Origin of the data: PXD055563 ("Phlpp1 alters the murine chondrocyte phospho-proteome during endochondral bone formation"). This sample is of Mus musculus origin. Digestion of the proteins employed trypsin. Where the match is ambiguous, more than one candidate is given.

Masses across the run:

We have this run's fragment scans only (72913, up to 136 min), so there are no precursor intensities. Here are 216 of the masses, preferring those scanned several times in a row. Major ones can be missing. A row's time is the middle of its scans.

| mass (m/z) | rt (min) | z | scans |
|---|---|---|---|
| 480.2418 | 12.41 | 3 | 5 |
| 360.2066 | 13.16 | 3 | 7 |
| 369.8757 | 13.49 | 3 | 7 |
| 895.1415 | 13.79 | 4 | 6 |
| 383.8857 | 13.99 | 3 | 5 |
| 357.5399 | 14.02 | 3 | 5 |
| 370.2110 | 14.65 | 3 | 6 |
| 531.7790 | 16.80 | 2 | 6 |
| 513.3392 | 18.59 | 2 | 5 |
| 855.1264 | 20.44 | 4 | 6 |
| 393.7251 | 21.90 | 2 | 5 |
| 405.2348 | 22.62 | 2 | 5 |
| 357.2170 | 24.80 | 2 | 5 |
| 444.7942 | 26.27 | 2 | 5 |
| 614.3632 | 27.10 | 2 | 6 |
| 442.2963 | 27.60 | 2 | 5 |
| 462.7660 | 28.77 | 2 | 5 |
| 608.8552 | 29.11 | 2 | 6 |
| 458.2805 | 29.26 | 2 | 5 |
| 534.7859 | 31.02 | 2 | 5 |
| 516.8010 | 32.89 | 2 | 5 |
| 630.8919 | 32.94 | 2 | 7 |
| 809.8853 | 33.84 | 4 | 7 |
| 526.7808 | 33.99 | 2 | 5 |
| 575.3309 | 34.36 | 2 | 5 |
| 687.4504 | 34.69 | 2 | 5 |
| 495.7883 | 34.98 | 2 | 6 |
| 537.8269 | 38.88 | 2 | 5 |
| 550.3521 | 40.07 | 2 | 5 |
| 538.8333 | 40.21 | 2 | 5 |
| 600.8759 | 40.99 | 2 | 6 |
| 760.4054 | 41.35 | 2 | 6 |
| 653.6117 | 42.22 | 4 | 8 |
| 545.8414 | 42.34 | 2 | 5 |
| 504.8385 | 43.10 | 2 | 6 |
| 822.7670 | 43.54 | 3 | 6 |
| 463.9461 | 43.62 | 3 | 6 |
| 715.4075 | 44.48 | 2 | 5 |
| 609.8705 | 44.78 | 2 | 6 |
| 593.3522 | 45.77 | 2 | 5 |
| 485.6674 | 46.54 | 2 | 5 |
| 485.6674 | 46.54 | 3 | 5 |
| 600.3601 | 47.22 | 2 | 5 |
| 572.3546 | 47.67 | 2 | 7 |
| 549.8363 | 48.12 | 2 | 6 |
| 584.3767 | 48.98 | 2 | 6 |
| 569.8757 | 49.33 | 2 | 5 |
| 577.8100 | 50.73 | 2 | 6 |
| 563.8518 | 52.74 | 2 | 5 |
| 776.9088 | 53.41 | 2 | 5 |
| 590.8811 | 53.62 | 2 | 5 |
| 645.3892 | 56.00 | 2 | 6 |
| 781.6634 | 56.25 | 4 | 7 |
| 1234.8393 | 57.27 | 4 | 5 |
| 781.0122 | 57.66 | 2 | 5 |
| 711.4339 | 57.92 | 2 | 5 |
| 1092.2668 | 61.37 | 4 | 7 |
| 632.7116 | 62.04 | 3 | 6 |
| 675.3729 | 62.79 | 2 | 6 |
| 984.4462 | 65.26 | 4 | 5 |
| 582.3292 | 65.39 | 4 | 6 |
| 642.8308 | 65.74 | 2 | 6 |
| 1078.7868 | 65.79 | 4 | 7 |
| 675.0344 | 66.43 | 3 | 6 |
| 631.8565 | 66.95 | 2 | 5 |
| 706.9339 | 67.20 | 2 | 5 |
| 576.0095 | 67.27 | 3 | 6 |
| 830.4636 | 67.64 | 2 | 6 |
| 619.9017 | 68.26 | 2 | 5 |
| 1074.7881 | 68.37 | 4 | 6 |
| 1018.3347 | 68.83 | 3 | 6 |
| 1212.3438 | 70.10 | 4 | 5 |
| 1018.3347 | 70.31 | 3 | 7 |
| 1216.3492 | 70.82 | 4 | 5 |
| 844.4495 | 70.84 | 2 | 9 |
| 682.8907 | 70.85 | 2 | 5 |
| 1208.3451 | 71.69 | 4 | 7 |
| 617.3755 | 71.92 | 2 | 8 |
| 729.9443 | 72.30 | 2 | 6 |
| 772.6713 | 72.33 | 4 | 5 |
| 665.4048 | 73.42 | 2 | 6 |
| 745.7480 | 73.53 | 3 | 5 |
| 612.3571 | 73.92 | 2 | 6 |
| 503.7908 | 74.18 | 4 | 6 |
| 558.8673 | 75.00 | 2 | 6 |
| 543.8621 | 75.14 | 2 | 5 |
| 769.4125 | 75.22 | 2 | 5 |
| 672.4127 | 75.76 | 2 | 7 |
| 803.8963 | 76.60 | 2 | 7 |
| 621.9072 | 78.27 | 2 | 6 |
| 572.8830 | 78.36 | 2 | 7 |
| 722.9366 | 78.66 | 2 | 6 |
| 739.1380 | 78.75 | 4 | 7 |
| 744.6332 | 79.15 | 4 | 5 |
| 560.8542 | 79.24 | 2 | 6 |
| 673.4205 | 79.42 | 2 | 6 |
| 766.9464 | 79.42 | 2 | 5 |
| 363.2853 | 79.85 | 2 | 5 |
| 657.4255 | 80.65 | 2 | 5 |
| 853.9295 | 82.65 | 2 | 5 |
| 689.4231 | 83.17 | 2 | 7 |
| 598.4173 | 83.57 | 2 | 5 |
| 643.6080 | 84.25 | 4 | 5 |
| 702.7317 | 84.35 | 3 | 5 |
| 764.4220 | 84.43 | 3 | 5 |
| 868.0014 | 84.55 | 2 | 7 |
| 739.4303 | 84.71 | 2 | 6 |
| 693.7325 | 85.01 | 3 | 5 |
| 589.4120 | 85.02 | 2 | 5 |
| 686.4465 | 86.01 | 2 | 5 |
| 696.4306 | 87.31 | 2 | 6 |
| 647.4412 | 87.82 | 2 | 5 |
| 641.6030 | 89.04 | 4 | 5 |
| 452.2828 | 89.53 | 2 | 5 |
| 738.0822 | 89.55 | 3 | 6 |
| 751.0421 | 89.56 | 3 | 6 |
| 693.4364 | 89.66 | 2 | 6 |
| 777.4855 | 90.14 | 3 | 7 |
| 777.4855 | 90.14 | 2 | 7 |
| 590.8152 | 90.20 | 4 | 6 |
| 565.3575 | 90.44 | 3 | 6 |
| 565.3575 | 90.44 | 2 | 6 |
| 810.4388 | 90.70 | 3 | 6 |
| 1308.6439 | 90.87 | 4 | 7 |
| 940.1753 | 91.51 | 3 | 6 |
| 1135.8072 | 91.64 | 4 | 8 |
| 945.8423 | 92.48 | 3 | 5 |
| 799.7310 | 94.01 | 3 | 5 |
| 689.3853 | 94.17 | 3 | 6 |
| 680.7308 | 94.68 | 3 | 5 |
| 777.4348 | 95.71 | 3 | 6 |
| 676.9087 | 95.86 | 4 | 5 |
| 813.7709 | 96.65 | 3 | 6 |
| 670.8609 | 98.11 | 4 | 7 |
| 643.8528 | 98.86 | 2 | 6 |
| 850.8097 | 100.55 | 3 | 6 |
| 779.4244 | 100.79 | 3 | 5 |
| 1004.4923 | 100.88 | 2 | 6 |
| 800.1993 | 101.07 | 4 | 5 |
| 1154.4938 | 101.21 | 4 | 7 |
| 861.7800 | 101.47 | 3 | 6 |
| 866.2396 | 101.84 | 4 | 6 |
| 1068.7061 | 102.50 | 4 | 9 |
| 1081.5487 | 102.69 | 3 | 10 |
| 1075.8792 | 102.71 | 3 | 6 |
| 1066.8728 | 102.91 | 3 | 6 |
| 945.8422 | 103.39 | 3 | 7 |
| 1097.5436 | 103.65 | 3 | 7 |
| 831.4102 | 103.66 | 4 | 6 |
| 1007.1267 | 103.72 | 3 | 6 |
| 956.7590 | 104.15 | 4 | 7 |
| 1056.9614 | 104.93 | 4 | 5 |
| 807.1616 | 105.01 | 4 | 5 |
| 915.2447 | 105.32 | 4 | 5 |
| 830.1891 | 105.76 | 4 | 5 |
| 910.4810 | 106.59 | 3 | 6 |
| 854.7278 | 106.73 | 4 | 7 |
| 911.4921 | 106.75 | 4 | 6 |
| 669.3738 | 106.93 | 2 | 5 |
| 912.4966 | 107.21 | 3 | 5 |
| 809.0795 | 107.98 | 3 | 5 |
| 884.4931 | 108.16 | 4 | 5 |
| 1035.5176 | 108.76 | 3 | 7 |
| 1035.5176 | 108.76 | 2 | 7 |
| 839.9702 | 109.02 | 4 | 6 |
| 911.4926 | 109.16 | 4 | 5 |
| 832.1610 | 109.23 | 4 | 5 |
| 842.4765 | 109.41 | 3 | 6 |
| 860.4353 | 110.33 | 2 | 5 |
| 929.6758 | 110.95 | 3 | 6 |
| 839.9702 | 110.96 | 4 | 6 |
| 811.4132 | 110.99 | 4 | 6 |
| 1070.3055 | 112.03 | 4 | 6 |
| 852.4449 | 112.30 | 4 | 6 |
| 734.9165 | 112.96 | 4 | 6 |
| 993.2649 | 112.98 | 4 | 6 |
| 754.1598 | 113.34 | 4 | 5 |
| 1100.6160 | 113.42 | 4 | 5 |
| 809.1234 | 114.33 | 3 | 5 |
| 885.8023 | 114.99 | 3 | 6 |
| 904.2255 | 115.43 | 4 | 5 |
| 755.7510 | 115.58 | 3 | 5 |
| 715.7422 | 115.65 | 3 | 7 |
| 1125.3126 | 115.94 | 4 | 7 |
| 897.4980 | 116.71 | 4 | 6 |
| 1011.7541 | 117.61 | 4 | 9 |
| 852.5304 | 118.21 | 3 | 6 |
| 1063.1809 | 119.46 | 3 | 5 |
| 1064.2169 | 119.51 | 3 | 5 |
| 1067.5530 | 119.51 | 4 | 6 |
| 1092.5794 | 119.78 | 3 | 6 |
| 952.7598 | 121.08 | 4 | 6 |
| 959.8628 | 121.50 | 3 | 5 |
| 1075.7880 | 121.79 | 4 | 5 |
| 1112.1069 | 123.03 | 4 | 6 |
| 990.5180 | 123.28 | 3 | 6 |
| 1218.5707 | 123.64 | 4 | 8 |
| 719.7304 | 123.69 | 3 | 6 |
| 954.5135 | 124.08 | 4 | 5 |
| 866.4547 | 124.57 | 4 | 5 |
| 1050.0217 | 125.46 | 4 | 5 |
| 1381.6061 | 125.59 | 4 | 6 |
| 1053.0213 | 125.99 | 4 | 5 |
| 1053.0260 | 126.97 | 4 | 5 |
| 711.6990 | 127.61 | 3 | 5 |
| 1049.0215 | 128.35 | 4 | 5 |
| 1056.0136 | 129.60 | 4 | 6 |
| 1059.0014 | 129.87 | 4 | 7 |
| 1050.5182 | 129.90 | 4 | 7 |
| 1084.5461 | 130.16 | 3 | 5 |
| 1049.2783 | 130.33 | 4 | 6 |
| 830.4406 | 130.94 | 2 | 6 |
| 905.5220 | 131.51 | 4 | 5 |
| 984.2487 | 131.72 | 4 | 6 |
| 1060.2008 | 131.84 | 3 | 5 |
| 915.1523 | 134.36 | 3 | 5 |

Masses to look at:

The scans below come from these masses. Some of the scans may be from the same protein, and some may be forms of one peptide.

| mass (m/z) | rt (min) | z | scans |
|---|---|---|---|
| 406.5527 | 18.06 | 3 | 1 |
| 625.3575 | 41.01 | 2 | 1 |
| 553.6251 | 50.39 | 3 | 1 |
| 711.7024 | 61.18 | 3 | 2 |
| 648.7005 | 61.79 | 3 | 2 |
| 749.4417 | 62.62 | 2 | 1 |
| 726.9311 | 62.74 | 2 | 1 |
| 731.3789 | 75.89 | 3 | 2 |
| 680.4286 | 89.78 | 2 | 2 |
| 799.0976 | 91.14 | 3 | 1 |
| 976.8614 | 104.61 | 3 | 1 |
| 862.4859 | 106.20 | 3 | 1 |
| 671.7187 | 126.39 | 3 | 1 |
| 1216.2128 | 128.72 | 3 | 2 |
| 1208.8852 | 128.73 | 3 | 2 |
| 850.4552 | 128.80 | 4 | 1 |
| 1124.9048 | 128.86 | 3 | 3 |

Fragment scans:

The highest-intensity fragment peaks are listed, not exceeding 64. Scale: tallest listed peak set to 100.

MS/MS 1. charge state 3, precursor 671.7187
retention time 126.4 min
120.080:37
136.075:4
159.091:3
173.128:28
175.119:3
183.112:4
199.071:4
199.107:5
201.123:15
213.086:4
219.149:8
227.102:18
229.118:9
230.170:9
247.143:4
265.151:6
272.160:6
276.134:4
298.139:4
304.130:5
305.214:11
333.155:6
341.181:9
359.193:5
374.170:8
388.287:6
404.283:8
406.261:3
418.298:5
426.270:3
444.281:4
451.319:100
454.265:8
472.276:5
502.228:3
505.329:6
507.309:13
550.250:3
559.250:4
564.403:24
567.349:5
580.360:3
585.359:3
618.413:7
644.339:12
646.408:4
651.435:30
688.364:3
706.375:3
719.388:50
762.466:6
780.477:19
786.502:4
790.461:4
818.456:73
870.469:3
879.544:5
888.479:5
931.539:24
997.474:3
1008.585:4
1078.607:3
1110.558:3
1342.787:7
Rank 1: SLTGLLSSFVEVESIK[+304.2071]
Probability: 0.99
Source protein: E3 ubiquitin-protein ligase UBR4 (Ubr4, A2AN08)
Peak identities: 451.319 (y1) | 564.403 (y2) | 651.435 (y3) | 780.477 (y4) | 879.544 (y5) | 1008.585 (y6) | 201.123 (b2) | 359.193 (b4) | 472.276 (b5) | 585.359 (b6) | 762.466 (y4-H2O) | 183.112 (b2-H2O) | 341.181 (b4-H2O) | 454.265 (b5-H2O) | 567.349 (b6-H2O) | 888.479 (b9-H2O) | 173.128 (a2) | 444.281 (a5) | 219.149 (int FV-CO) | 229.118 (int VE) | 247.143 (int FV) | 272.160 (int LTG) | 120.080 (Imm-F) | 305.214 (cleaved tag)

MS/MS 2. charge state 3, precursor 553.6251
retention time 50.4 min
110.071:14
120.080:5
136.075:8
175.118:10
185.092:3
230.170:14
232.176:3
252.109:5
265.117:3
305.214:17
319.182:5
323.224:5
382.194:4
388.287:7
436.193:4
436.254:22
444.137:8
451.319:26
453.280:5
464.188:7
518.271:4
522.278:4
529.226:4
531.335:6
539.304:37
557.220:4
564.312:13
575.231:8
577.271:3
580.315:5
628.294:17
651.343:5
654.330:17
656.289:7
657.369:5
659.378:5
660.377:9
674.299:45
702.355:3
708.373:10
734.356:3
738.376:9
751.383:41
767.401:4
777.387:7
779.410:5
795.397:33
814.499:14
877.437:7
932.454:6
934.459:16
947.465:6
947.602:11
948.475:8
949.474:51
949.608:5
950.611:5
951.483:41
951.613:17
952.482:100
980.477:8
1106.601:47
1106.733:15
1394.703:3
Rank 1: [+304.2071]-MQSSGIPDGGHIR
Probability: 0.99
Source protein: E3 ubiquitin-protein ligase UBR4 (Ubr4, A2AN08)
Peak identities: 175.118 (y1) | 539.304 (y5) | 654.330 (y6) | 751.383 (y7) | 436.254 (b1) | 564.312 (b2) | 651.343 (b3) | 738.376 (b4) | 795.397 (b5) | 522.278 (y5-NH3) | 734.356 (y7-NH3) | 777.387 (b5-H2O) | 767.401 (a5) | 252.109 (int GGH) | 464.188 (int PDGGH) | 577.271 (int PDGGHI) | 110.071 (Imm-H) | 305.214 (cleaved tag)

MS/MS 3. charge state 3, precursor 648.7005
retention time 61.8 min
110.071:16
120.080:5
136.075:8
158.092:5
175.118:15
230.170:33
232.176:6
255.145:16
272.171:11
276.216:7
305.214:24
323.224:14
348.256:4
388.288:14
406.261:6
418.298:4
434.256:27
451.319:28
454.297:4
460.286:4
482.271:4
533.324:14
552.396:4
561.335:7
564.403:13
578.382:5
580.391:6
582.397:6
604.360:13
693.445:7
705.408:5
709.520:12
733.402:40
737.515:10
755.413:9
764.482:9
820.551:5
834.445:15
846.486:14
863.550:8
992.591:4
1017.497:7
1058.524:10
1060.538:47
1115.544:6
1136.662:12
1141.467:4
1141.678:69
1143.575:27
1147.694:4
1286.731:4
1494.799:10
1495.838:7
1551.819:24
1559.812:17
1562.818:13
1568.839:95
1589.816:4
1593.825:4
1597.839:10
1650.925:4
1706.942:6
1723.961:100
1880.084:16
Rank 1: [+304.2071]-K[+304.2071]M[+15.9949]PETFSNLPR
Probability: 0.99
Source protein: NEDD4 family-interacting protein 1 (Ndfip1, Q8R0W6)
Peak identities: 175.118 (y1) | 272.171 (y2) | 733.402 (y6) | 834.445 (y7) | 1060.538 (y9) | 737.515 (b1) | 158.092 (y1-NH3) | 255.145 (y2-NH3) | 482.271 (y4-NH3) | 1143.575 (y10-CH4SO) | 820.551 (b2-CH4SO) | 1147.694 (b5-CH4SO) | 1495.838 (b8-CH4SO) | 709.520 (a1) | 120.080 (Imm-F) | 305.214 (cleaved tag)

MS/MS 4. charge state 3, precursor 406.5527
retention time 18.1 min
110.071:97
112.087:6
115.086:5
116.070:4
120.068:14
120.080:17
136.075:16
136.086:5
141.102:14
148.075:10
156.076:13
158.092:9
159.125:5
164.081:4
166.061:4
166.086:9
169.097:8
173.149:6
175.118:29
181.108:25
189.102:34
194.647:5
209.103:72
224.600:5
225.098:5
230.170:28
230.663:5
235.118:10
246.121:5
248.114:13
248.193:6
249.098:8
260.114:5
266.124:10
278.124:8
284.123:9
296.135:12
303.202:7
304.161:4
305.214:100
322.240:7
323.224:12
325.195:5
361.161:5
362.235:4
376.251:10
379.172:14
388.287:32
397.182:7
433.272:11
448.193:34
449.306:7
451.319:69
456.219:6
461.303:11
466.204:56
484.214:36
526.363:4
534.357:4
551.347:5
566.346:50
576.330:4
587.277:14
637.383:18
Rank 1: HASTSPADK[+304.2071]
Probability: 0.99
Source protein: E3 ubiquitin-protein ligase UBR4 (Ubr4, A2AN08)
Peak identities: 451.319 (y1) | 566.346 (y2) | 637.383 (y3) | 209.103 (b2) | 296.135 (b3) | 397.182 (b4) | 484.214 (b5) | 278.124 (b3-H2O) | 379.172 (b4-H2O) | 466.204 (b5-H2O) | 181.108 (a2) | 456.219 (a5) | 141.102 (int PA-CO) | 169.097 (int PA) | 284.123 (int PAD) | 110.071 (Imm-H) | 305.214 (cleaved tag)

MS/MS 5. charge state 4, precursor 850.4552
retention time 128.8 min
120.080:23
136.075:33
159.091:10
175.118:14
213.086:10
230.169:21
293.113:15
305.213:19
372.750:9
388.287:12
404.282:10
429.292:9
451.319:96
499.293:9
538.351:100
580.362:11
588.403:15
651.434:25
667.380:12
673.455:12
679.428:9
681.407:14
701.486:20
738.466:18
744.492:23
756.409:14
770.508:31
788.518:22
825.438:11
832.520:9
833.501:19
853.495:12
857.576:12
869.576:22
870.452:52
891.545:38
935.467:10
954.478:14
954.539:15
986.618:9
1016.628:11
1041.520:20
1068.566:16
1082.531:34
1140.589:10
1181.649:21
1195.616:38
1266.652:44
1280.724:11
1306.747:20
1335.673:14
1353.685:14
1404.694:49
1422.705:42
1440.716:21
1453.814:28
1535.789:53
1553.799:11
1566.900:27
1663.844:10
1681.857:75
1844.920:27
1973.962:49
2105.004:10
Rank 1: [+304.2071]-GHWANPDLASSLQYEMLLLTDSISK[+304.2071] as its M+1 isotope
Probability: 0.99
Source protein: E3 ubiquitin-protein ligase UBR4 (Ubr4, A2AN08)
Peak identities: 451.319 (y1) | 538.351 (y2) | 651.434 (y3) | 738.466 (y4) | 853.495 (y5) | 954.539 (y6) | 499.293 (b2) | 756.409 (b4) | 870.452 (b5) | 1082.531 (b7) | 1195.616 (b8) | 1266.652 (b9) | 1353.685 (b10) | 1440.716 (b11) | 1553.799 (b12) | 1681.857 (b13) | 1844.920 (b14) | 1973.962 (b15) | 2105.004 (b16) | 1335.673 (b10-H2O) | 1422.705 (b11-H2O) | 1535.789 (b12-H2O) | 1663.844 (b13-H2O) | 213.086 (int PD) | 293.113 (int YE) | 136.075 (Imm-Y) | 159.091 (Imm-W) | 305.213 (cleaved tag)

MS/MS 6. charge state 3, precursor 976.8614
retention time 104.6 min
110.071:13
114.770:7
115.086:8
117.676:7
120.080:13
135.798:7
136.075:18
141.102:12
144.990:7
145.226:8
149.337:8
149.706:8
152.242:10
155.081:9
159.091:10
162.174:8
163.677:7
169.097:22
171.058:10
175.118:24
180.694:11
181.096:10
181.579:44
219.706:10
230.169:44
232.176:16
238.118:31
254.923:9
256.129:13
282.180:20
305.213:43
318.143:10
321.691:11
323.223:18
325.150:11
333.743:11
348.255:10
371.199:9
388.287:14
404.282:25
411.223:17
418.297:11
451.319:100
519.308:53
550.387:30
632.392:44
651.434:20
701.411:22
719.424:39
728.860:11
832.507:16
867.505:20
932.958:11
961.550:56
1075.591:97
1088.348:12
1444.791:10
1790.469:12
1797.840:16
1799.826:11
Rank 1: [+304.2071]-VDISLENPGTSPALEAYSETVK[+304.2071]
Probability: 0.99
Source protein: Integrin alpha-2 (Itga2, Q62469)
Peak identities: 451.319 (y1) | 550.387 (y2) | 651.434 (y3) | 867.505 (y5) | 404.282 (b1) | 519.308 (b2) | 632.392 (b3) | 719.424 (b4) | 832.507 (b5) | 961.550 (b6) | 1075.591 (b7) | 701.411 (b4-H2O) | 141.102 (int PA-CO) | 155.081 (int PG) | 169.097 (int PA) | 238.118 (int PGT-H2O) | 256.129 (int PGT) | 282.180 (int PAL) | 411.223 (int PALE) | 136.075 (Imm-Y) | 305.213 (cleaved tag)

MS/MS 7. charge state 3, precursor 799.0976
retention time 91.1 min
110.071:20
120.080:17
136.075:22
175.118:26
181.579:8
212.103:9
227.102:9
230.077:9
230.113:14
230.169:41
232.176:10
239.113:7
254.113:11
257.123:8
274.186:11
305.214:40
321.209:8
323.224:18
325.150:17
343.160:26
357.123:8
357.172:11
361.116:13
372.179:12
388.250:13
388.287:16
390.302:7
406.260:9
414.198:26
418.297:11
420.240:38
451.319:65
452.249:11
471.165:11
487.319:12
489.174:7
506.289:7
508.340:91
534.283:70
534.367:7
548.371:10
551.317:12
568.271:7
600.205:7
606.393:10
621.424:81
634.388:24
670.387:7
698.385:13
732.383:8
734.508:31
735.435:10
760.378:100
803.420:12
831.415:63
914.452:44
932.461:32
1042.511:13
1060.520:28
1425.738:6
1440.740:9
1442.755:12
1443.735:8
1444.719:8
Rank 1: [+304.2071]-DNPEATQQMNDLIIGK[+304.2071]
Probability: 0.99
Source protein: E3 ubiquitin-protein ligase UBR4 (Ubr4, A2AN08)
Peak identities: 451.319 (y1) | 508.340 (y2) | 621.424 (y3) | 734.508 (y4) | 420.240 (b1) | 534.283 (b2) | 760.378 (b4) | 831.415 (b5) | 932.461 (b6) | 1060.520 (b7) | 914.452 (b6-H2O) | 1042.511 (b7-H2O) | 506.289 (a2) | 732.383 (a4) | 803.420 (a5) | 212.103 (int NP) | 227.102 (int PE) | 230.077 (int ND) | 230.113 (int TQ) | 257.123 (int QQ) | 343.160 (int NDL) | 361.116 (int MND) | 489.174 (int QMND) | 305.214 (cleaved tag)

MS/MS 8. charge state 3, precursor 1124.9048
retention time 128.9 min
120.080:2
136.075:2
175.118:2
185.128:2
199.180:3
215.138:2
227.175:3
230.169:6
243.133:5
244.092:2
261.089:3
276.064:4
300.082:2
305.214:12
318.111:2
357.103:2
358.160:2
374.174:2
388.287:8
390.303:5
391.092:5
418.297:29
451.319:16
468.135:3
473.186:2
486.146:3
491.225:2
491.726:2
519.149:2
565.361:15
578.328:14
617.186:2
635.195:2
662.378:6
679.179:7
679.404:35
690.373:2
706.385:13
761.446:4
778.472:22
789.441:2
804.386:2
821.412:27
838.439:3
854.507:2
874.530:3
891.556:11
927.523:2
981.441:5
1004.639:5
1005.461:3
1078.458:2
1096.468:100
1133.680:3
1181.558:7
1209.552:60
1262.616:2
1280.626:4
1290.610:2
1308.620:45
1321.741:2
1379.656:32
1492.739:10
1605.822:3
Rank 1: [+304.2071]-IC[+57.0215]QDC[+57.0215]DLVALLEDDSGMELLVNNK[+304.2071]
Probability: 0.99
Source protein: E3 ubiquitin-protein ligase UBR4 (Ubr4, A2AN08)
Peak identities: 451.319 (y1) | 565.361 (y2) | 679.404 (y3) | 778.472 (y4) | 891.556 (y5) | 1004.639 (y6) | 1133.680 (y7) | 1321.741 (y9) | 418.297 (b1) | 578.328 (b2) | 706.385 (b3) | 821.412 (b4) | 981.441 (b5) | 1096.468 (b6) | 1209.552 (b7) | 1308.620 (b8) | 1379.656 (b9) | 1492.739 (b10) | 1605.822 (b11) | 662.378 (y3-NH3) | 761.446 (y4-NH3) | 874.530 (y5-NH3) | 804.386 (b4-NH3) | 1078.458 (b6-H2O) | 1290.610 (b8-H2O) | 390.303 (a1) | 1181.558 (a7) | 1280.626 (a8) | 185.128 (int AL) | 199.180 (int LL-CO) | 215.138 (int LE-CO) | 227.175 (int LL) | 243.133 (int LE) | 244.092 (int QD) | 261.089 (int ME) | 276.064 (int DC[+57.0215]) | 318.111 (int GME) | 358.160 (int LED) | 374.174 (int MEL) | 391.092 (int DC[+57.0215]D) | 473.186 (int LEDD) | 519.149 (int QDC[+57.0215]D) | 305.214 (cleaved tag)

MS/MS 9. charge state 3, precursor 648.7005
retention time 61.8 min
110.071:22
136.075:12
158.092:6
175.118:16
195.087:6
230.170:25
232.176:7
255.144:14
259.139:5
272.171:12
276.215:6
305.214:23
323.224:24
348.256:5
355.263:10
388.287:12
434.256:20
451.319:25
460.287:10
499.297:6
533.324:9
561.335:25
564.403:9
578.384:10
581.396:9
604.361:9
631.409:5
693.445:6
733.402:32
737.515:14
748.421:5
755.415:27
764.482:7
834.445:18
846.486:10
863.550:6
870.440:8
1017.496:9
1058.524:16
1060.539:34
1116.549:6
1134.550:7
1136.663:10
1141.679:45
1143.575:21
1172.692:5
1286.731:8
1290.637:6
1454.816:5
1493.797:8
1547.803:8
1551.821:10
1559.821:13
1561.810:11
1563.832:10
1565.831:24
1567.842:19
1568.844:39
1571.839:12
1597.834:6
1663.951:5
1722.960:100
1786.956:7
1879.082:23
Same precursor as scan 3 and at about the same time. Recurring here: that scan's b1, y1, y2, y6, y7 and y9.
Rank 1: [+304.2071]-K[+304.2071]M[+15.9949]PETFSNLPR
Probability: 0.99
Source protein: NEDD4 family-interacting protein 1 (Ndfip1, Q8R0W6)
Peak identities: 175.118 (y1) | 272.171 (y2) | 499.297 (y4) | 733.402 (y6) | 834.445 (y7) | 1060.539 (y9) | 737.515 (b1) | 1559.821 (b8) | 158.092 (y1-NH3) | 255.144 (y2-NH3) | 1143.575 (y10-CH4SO) | 305.214 (cleaved tag)

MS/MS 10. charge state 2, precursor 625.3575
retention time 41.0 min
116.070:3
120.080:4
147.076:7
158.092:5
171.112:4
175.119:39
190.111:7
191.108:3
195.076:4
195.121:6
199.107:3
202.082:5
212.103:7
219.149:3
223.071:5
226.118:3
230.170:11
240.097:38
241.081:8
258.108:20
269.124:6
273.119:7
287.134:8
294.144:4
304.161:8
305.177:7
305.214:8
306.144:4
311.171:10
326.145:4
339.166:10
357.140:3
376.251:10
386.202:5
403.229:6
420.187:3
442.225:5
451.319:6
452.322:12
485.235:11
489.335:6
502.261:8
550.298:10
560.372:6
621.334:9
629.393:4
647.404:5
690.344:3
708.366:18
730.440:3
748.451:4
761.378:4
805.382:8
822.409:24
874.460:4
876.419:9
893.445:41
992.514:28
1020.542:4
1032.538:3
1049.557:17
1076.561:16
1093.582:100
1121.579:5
Rank 1: [+304.2071]-AIASTPTER
Probability: 0.99
Source protein: Integrin alpha-2 (Itga2, Q62469)
Peak identities: 175.119 (y1) | 304.161 (y2) | 502.261 (y4) | 690.344 (y6) | 761.378 (y7) | 874.460 (y8) | 376.251 (b1) | 489.335 (b2) | 560.372 (b3) | 647.404 (b4) | 748.451 (b5) | 158.092 (y1-NH3) | 287.134 (y2-NH3) | 485.235 (y4-NH3) | 629.393 (b4-H2O) | 730.440 (b5-H2O) | 305.214 (cleaved tag)

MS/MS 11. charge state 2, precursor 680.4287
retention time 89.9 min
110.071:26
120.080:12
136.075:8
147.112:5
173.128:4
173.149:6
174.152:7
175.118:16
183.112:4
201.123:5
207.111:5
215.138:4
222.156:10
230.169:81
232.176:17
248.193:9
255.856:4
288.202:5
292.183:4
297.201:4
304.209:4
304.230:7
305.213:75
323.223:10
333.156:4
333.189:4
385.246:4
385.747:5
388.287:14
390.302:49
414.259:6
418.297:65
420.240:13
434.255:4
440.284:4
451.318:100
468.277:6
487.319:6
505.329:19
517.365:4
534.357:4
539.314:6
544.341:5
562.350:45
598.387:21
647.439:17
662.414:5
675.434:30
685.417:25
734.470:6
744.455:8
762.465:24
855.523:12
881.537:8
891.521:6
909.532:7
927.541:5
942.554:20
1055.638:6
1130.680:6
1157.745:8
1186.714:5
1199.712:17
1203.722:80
Rank 1: [+304.2071]-LSGLSFK[+304.2071]
Probability: 0.99
Source protein: MARCKS-related protein (Marcksl1, P28667)
Peak identities: 451.318 (y1) | 598.387 (y2) | 685.417 (y3) | 855.523 (y5) | 942.554 (y6) | 418.297 (b1) | 505.329 (b2) | 562.350 (b3) | 675.434 (b4) | 762.465 (b5) | 909.532 (b6) | 487.319 (b2-H2O) | 544.341 (b3-H2O) | 744.455 (b5-H2O) | 891.521 (b6-H2O) | 390.302 (a1) | 534.357 (a3) | 647.439 (a4) | 734.470 (a5) | 881.537 (a6) | 173.128 (int LS-CO) | 183.112 (int LS-H2O) | 201.123 (int LS) | 120.080 (Imm-F) | 305.213 (cleaved tag)

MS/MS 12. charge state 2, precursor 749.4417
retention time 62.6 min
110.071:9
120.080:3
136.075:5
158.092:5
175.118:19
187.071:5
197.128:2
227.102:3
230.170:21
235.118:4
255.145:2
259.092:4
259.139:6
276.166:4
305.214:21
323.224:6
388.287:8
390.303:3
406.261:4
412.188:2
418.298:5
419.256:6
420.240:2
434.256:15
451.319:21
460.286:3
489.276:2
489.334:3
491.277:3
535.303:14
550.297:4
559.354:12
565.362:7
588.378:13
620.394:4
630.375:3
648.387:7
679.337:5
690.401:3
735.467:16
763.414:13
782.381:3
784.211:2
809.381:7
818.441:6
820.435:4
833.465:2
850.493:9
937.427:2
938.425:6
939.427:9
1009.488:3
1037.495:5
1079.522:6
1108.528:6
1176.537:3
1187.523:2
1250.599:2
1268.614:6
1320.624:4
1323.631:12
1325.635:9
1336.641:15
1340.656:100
Rank 1: [+304.2071]-ETIN[+0.9840]GLNK[+304.2071]
Probability: 0.99
Source protein: Peptide-N(4)-(N-acetyl-beta-glucosaminyl)asparagine amidase (Ngly1, Q9JI78)
Peak identities: 451.319 (y1) | 565.362 (y2) | 735.467 (y4) | 850.493 (y5) | 434.256 (b1) | 535.303 (b2) | 648.387 (b3) | 763.414 (b4) | 820.435 (b5) | 833.465 (y5-NH3) | 630.375 (b3-H2O) | 406.261 (a1) | 620.394 (a3) | 305.214 (cleaved tag)

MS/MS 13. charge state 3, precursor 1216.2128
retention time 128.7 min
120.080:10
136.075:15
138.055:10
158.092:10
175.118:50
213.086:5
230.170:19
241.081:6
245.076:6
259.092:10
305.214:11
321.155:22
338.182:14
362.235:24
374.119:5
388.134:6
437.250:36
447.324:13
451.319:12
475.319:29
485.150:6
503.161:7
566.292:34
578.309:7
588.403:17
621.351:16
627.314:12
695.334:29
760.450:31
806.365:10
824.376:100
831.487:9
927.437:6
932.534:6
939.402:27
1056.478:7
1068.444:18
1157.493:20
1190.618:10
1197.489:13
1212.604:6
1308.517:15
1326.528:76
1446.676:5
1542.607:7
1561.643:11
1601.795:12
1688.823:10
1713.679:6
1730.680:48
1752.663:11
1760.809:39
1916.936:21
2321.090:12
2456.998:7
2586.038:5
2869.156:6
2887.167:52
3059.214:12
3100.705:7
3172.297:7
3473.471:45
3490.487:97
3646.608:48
Rank 1: [+304.2071]-GLLGDATEEFIESLDSTTDEEEDEEEVYR + a sodium ion in place of a proton (+21.982 Da) (site open)
Probability: 0.90
Source protein: E3 ubiquitin-protein ligase UBR4 (Ubr4, A2AN08)
Peak identities: 175.118 (y1) | 338.182 (y2) | 437.250 (y3) | 566.292 (y4) | 695.334 (y5) | 824.376 (y6) | 939.402 (y7) | 1068.444 (y8) | 1197.489 (y9) | 1326.528 (y10) | 1542.607 (y12) | 1730.680 (y14) | 2456.998 (y20) | 2586.038 (y21) | 2887.167 (y24) | 3059.214 (y26) | 3172.297 (y27) | 362.235 (b1) | 475.319 (b2) | 588.403 (b3) | 760.450 (b5) | 831.487 (b6) | 932.534 (b7) | 1190.618 (b9) | 1601.795 (b12) | 1688.823 (b13) | 1916.936 (b15) | 2321.090 (b19) | 158.092 (y1-NH3) | 321.155 (y2-NH3) | 806.365 (y6-H2O) | 1308.517 (y10-H2O) | 2869.156 (y24-H2O) | 447.324 (a2) | 3646.608 (p) | 241.081 (int EE-H2O) | 245.076 (int DE) | 259.092 (int EE) | 374.119 (int DEE) | 388.134 (int EEE) | 503.161 (int DEEE) | 120.080 (Imm-F) | 136.075 (Imm-Y) | 305.214 (cleaved tag)

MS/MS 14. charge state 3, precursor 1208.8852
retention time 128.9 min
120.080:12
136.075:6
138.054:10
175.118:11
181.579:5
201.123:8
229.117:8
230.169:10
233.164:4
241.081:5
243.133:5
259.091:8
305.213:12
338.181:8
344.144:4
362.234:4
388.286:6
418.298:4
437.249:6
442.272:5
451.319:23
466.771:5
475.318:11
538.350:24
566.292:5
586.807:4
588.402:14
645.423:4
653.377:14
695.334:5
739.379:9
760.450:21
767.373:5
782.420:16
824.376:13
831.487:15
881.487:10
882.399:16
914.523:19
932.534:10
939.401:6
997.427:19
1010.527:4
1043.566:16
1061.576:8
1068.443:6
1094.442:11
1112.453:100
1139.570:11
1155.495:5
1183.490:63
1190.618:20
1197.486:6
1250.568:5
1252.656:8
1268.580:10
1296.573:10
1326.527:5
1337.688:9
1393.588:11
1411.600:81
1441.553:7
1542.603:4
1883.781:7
Against scan 13, this peptide measures about 21.98 Da lighter. The peaks in common include that scan's y4, y5, y6, y7, y8, y9, y10 and y12.
Rank 1: [+304.2071]-GLLGDATEEFIESLDSTTDEEEDEEEVYR
Probability: 0.99
Source protein: E3 ubiquitin-protein ligase UBR4 (Ubr4, A2AN08)
Peak identities: 175.118 (y1) | 338.181 (y2) | 437.249 (y3) | 566.292 (y4) | 695.334 (y5) | 824.376 (y6) | 939.401 (y7) | 1068.443 (y8) | 1197.486 (y9) | 1326.527 (y10) | 1441.553 (y11) | 1542.603 (y12) | 362.234 (b1) | 475.318 (b2) | 588.402 (b3) | 645.423 (b4) | 760.450 (b5) | 831.487 (b6) | 932.534 (b7) | 1061.576 (b8) | 1190.618 (b9) | 1337.688 (b10) | 914.523 (b7-H2O) | 1043.566 (b8-H2O) | 120.080 (Imm-F) | 136.075 (Imm-Y) | 305.213 (cleaved tag)

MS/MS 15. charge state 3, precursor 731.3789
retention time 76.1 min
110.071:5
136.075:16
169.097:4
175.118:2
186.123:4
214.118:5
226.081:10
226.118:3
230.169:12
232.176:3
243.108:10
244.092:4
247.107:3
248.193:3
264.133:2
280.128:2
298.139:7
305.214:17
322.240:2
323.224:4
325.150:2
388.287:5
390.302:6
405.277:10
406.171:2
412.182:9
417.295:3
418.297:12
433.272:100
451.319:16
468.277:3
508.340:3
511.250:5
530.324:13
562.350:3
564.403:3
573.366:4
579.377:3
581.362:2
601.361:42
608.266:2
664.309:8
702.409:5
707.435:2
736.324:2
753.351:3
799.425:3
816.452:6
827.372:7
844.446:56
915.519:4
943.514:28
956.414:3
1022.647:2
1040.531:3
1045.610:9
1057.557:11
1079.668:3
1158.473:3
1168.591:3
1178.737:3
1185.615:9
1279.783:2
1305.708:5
Rank 1: [+304.2071]-EDDYESDAATIVQK[+304.2071]
Probability: 0.90
Source protein: E3 ubiquitin-protein ligase UBR4 (Ubr4, A2AN08)
Peak identities: 451.319 (y1) | 579.377 (y2) | 664.309 (b3) | 827.372 (b4) | 956.414 (b5) | 1158.473 (b7) | 562.350 (y2-NH3) | 136.075 (Imm-Y) | 305.214 (cleaved tag)

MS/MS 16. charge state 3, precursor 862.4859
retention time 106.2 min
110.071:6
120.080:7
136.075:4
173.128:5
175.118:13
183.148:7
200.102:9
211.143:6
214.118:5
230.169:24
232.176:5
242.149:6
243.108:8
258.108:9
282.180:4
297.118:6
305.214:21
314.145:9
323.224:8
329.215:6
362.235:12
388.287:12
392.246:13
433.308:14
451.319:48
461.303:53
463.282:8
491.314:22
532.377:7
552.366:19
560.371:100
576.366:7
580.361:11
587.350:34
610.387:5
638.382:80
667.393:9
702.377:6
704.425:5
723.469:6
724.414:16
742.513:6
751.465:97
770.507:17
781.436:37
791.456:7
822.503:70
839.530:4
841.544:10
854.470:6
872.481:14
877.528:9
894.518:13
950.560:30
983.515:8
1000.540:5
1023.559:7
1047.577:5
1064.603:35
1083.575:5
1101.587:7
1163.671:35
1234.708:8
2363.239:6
Rank 1: [+304.2071]-SVFIAQNVASLQELGGSEK[+304.2071]
Probability: 0.99
Source protein: E3 ubiquitin-protein ligase UBR4 (Ubr4, A2AN08)
Peak identities: 451.319 (y1) | 580.361 (y2) | 667.393 (y3) | 724.414 (y4) | 781.436 (y5) | 894.518 (y6) | 1023.559 (y7) | 392.246 (b1) | 491.314 (b2) | 638.382 (b3) | 751.465 (b4) | 822.503 (b5) | 950.560 (b6) | 1064.603 (b7) | 1163.671 (b8) | 1234.708 (b9) | 433.308 (y1-H2O) | 1047.577 (b7-NH3) | 610.387 (a3) | 723.469 (a4) | 200.102 (int AQ) | 214.118 (int NV) | 242.149 (int LQ) | 243.108 (int QN) | 258.108 (int QE) | 314.145 (int AQN) | 120.080 (Imm-F) | 305.214 (cleaved tag)

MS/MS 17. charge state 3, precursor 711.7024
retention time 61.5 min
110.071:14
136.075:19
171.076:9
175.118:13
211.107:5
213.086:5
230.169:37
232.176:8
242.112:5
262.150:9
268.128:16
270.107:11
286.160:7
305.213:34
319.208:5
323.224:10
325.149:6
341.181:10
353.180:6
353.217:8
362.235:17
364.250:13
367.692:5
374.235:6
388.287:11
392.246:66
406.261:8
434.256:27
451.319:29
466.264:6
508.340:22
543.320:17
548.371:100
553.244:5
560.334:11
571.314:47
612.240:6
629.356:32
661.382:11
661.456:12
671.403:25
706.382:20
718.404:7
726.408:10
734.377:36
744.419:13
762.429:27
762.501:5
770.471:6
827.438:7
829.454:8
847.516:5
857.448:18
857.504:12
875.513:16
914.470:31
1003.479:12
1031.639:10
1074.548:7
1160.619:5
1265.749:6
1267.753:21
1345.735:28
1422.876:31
Rank 1: [+304.2071]-EHYPN[+0.9840]GVC[+57.0215]TVYGK[+304.2071]
Probability: 0.95
Source protein: F-actin-capping protein subunit alpha-2 (Capza2, P47754)
Peak identities: 451.319 (y1) | 508.340 (y2) | 671.403 (y3) | 770.471 (y4) | 434.256 (b1) | 571.314 (b2) | 286.160 (b2²⁺) | 734.377 (b3) | 367.692 (b3²⁺) | 1003.479 (b6) | 406.261 (a1) | 543.320 (a2) | 706.382 (a3) | 270.107 (int PN[+0.9840]G) | 110.071 (Imm-H) | 136.075 (Imm-Y) | 305.213 (cleaved tag)

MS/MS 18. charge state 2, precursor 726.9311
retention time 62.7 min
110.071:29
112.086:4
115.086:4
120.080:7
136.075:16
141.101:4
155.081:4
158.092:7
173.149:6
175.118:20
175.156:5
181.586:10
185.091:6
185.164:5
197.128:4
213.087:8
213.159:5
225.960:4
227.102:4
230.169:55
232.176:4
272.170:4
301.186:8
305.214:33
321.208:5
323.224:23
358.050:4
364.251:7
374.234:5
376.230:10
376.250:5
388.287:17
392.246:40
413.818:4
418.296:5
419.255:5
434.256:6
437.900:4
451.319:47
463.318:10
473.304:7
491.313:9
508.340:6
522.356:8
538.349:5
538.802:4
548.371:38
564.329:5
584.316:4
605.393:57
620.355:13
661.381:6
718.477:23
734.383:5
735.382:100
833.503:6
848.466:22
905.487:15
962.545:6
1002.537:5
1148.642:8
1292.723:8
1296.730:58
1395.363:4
Rank 1: [+304.2071]-SVEDIGPK[+304.2071]
Probability: 0.99
Source protein: Integrin alpha-2 (Itga2, Q62469)
Peak identities: 451.319 (y1) | 548.371 (y2) | 605.393 (y3) | 718.477 (y4) | 833.503 (y5) | 962.545 (y6) | 392.246 (b1) | 491.313 (b2) | 620.355 (b3) | 735.382 (b4) | 848.466 (b5) | 905.487 (b6) | 1002.537 (b7) | 473.304 (b2-H2O) | 364.251 (a1) | 463.318 (a2) | 155.081 (int GP) | 305.214 (cleaved tag)

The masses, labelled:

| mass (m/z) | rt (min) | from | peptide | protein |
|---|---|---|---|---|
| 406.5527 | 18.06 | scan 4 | HASTSPADK[+304.2071] | Ubr4 |
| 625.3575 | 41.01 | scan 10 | [+304.2071]-AIASTPTER | Itga2 |
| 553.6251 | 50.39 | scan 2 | [+304.2071]-MQSSGIPDGGHIR | Ubr4 |
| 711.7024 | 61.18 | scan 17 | [+304.2071]-EHYPN[+0.9840]GVC[+57.0215]TVYGK[+304.2071] | Capza2 |
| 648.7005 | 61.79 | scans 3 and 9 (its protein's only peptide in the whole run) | [+304.2071]-K[+304.2071]M[+15.9949]PETFSNLPR | Ndfip1 (rests on one peptide) |
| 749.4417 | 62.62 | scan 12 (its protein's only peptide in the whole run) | [+304.2071]-ETIN[+0.9840]GLNK[+304.2071] | Ngly1 (rests on one peptide) |
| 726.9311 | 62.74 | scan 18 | [+304.2071]-SVEDIGPK[+304.2071] | Itga2 |
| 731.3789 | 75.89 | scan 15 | [+304.2071]-EDDYESDAATIVQK[+304.2071] | Ubr4 |
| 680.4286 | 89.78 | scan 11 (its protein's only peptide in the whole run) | [+304.2071]-LSGLSFK[+304.2071] | Marcksl1 (rests on one peptide) |
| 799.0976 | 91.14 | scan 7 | [+304.2071]-DNPEATQQMNDLIIGK[+304.2071] | Ubr4 |
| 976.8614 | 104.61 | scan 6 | [+304.2071]-VDISLENPGTSPALEAYSETVK[+304.2071] | Itga2 |
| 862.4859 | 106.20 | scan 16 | [+304.2071]-SVFIAQNVASLQELGGSEK[+304.2071] | Ubr4 |
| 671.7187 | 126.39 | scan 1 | SLTGLLSSFVEVESIK[+304.2071] | Ubr4 |
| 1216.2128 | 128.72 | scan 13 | [+304.2071]-GLLGDATEEFIESLDSTTDEEEDEEEVYR, carrying a sodium ion in place of a proton (+21.982 Da) at an undetermined site | Ubr4 |
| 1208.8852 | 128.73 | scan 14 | [+304.2071]-GLLGDATEEFIESLDSTTDEEEDEEEVYR | Ubr4 |
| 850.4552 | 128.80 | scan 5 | [+304.2071]-GHWANPDLASSLQYEMLLLTDSISK[+304.2071] as its M+1 isotope | Ubr4 |
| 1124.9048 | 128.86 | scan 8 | [+304.2071]-IC[+57.0215]QDC[+57.0215]DLVALLEDDSGMELLVNNK[+304.2071] | Ubr4 |

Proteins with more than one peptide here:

- Scans 1, 2, 4, 5, 7, 8, 13, 14, 15 and 16: 9 peptides of E3 ubiquitin-protein ligase UBR4 (Ubr4, A2AN08). These scans cover residues 237-255, 367-380, 1757-1765, 2738-2750, 3932-3947, 3954-3978, 4237-4252, 4387-4410 and 4443-4471 of its 5180 residues.
- Scans 6, 10 and 18: 3 peptides of Integrin alpha-2 (Itga2, Q62469). These scans cover residues 328-336, 755-776 and 960-967 of its 1178 residues.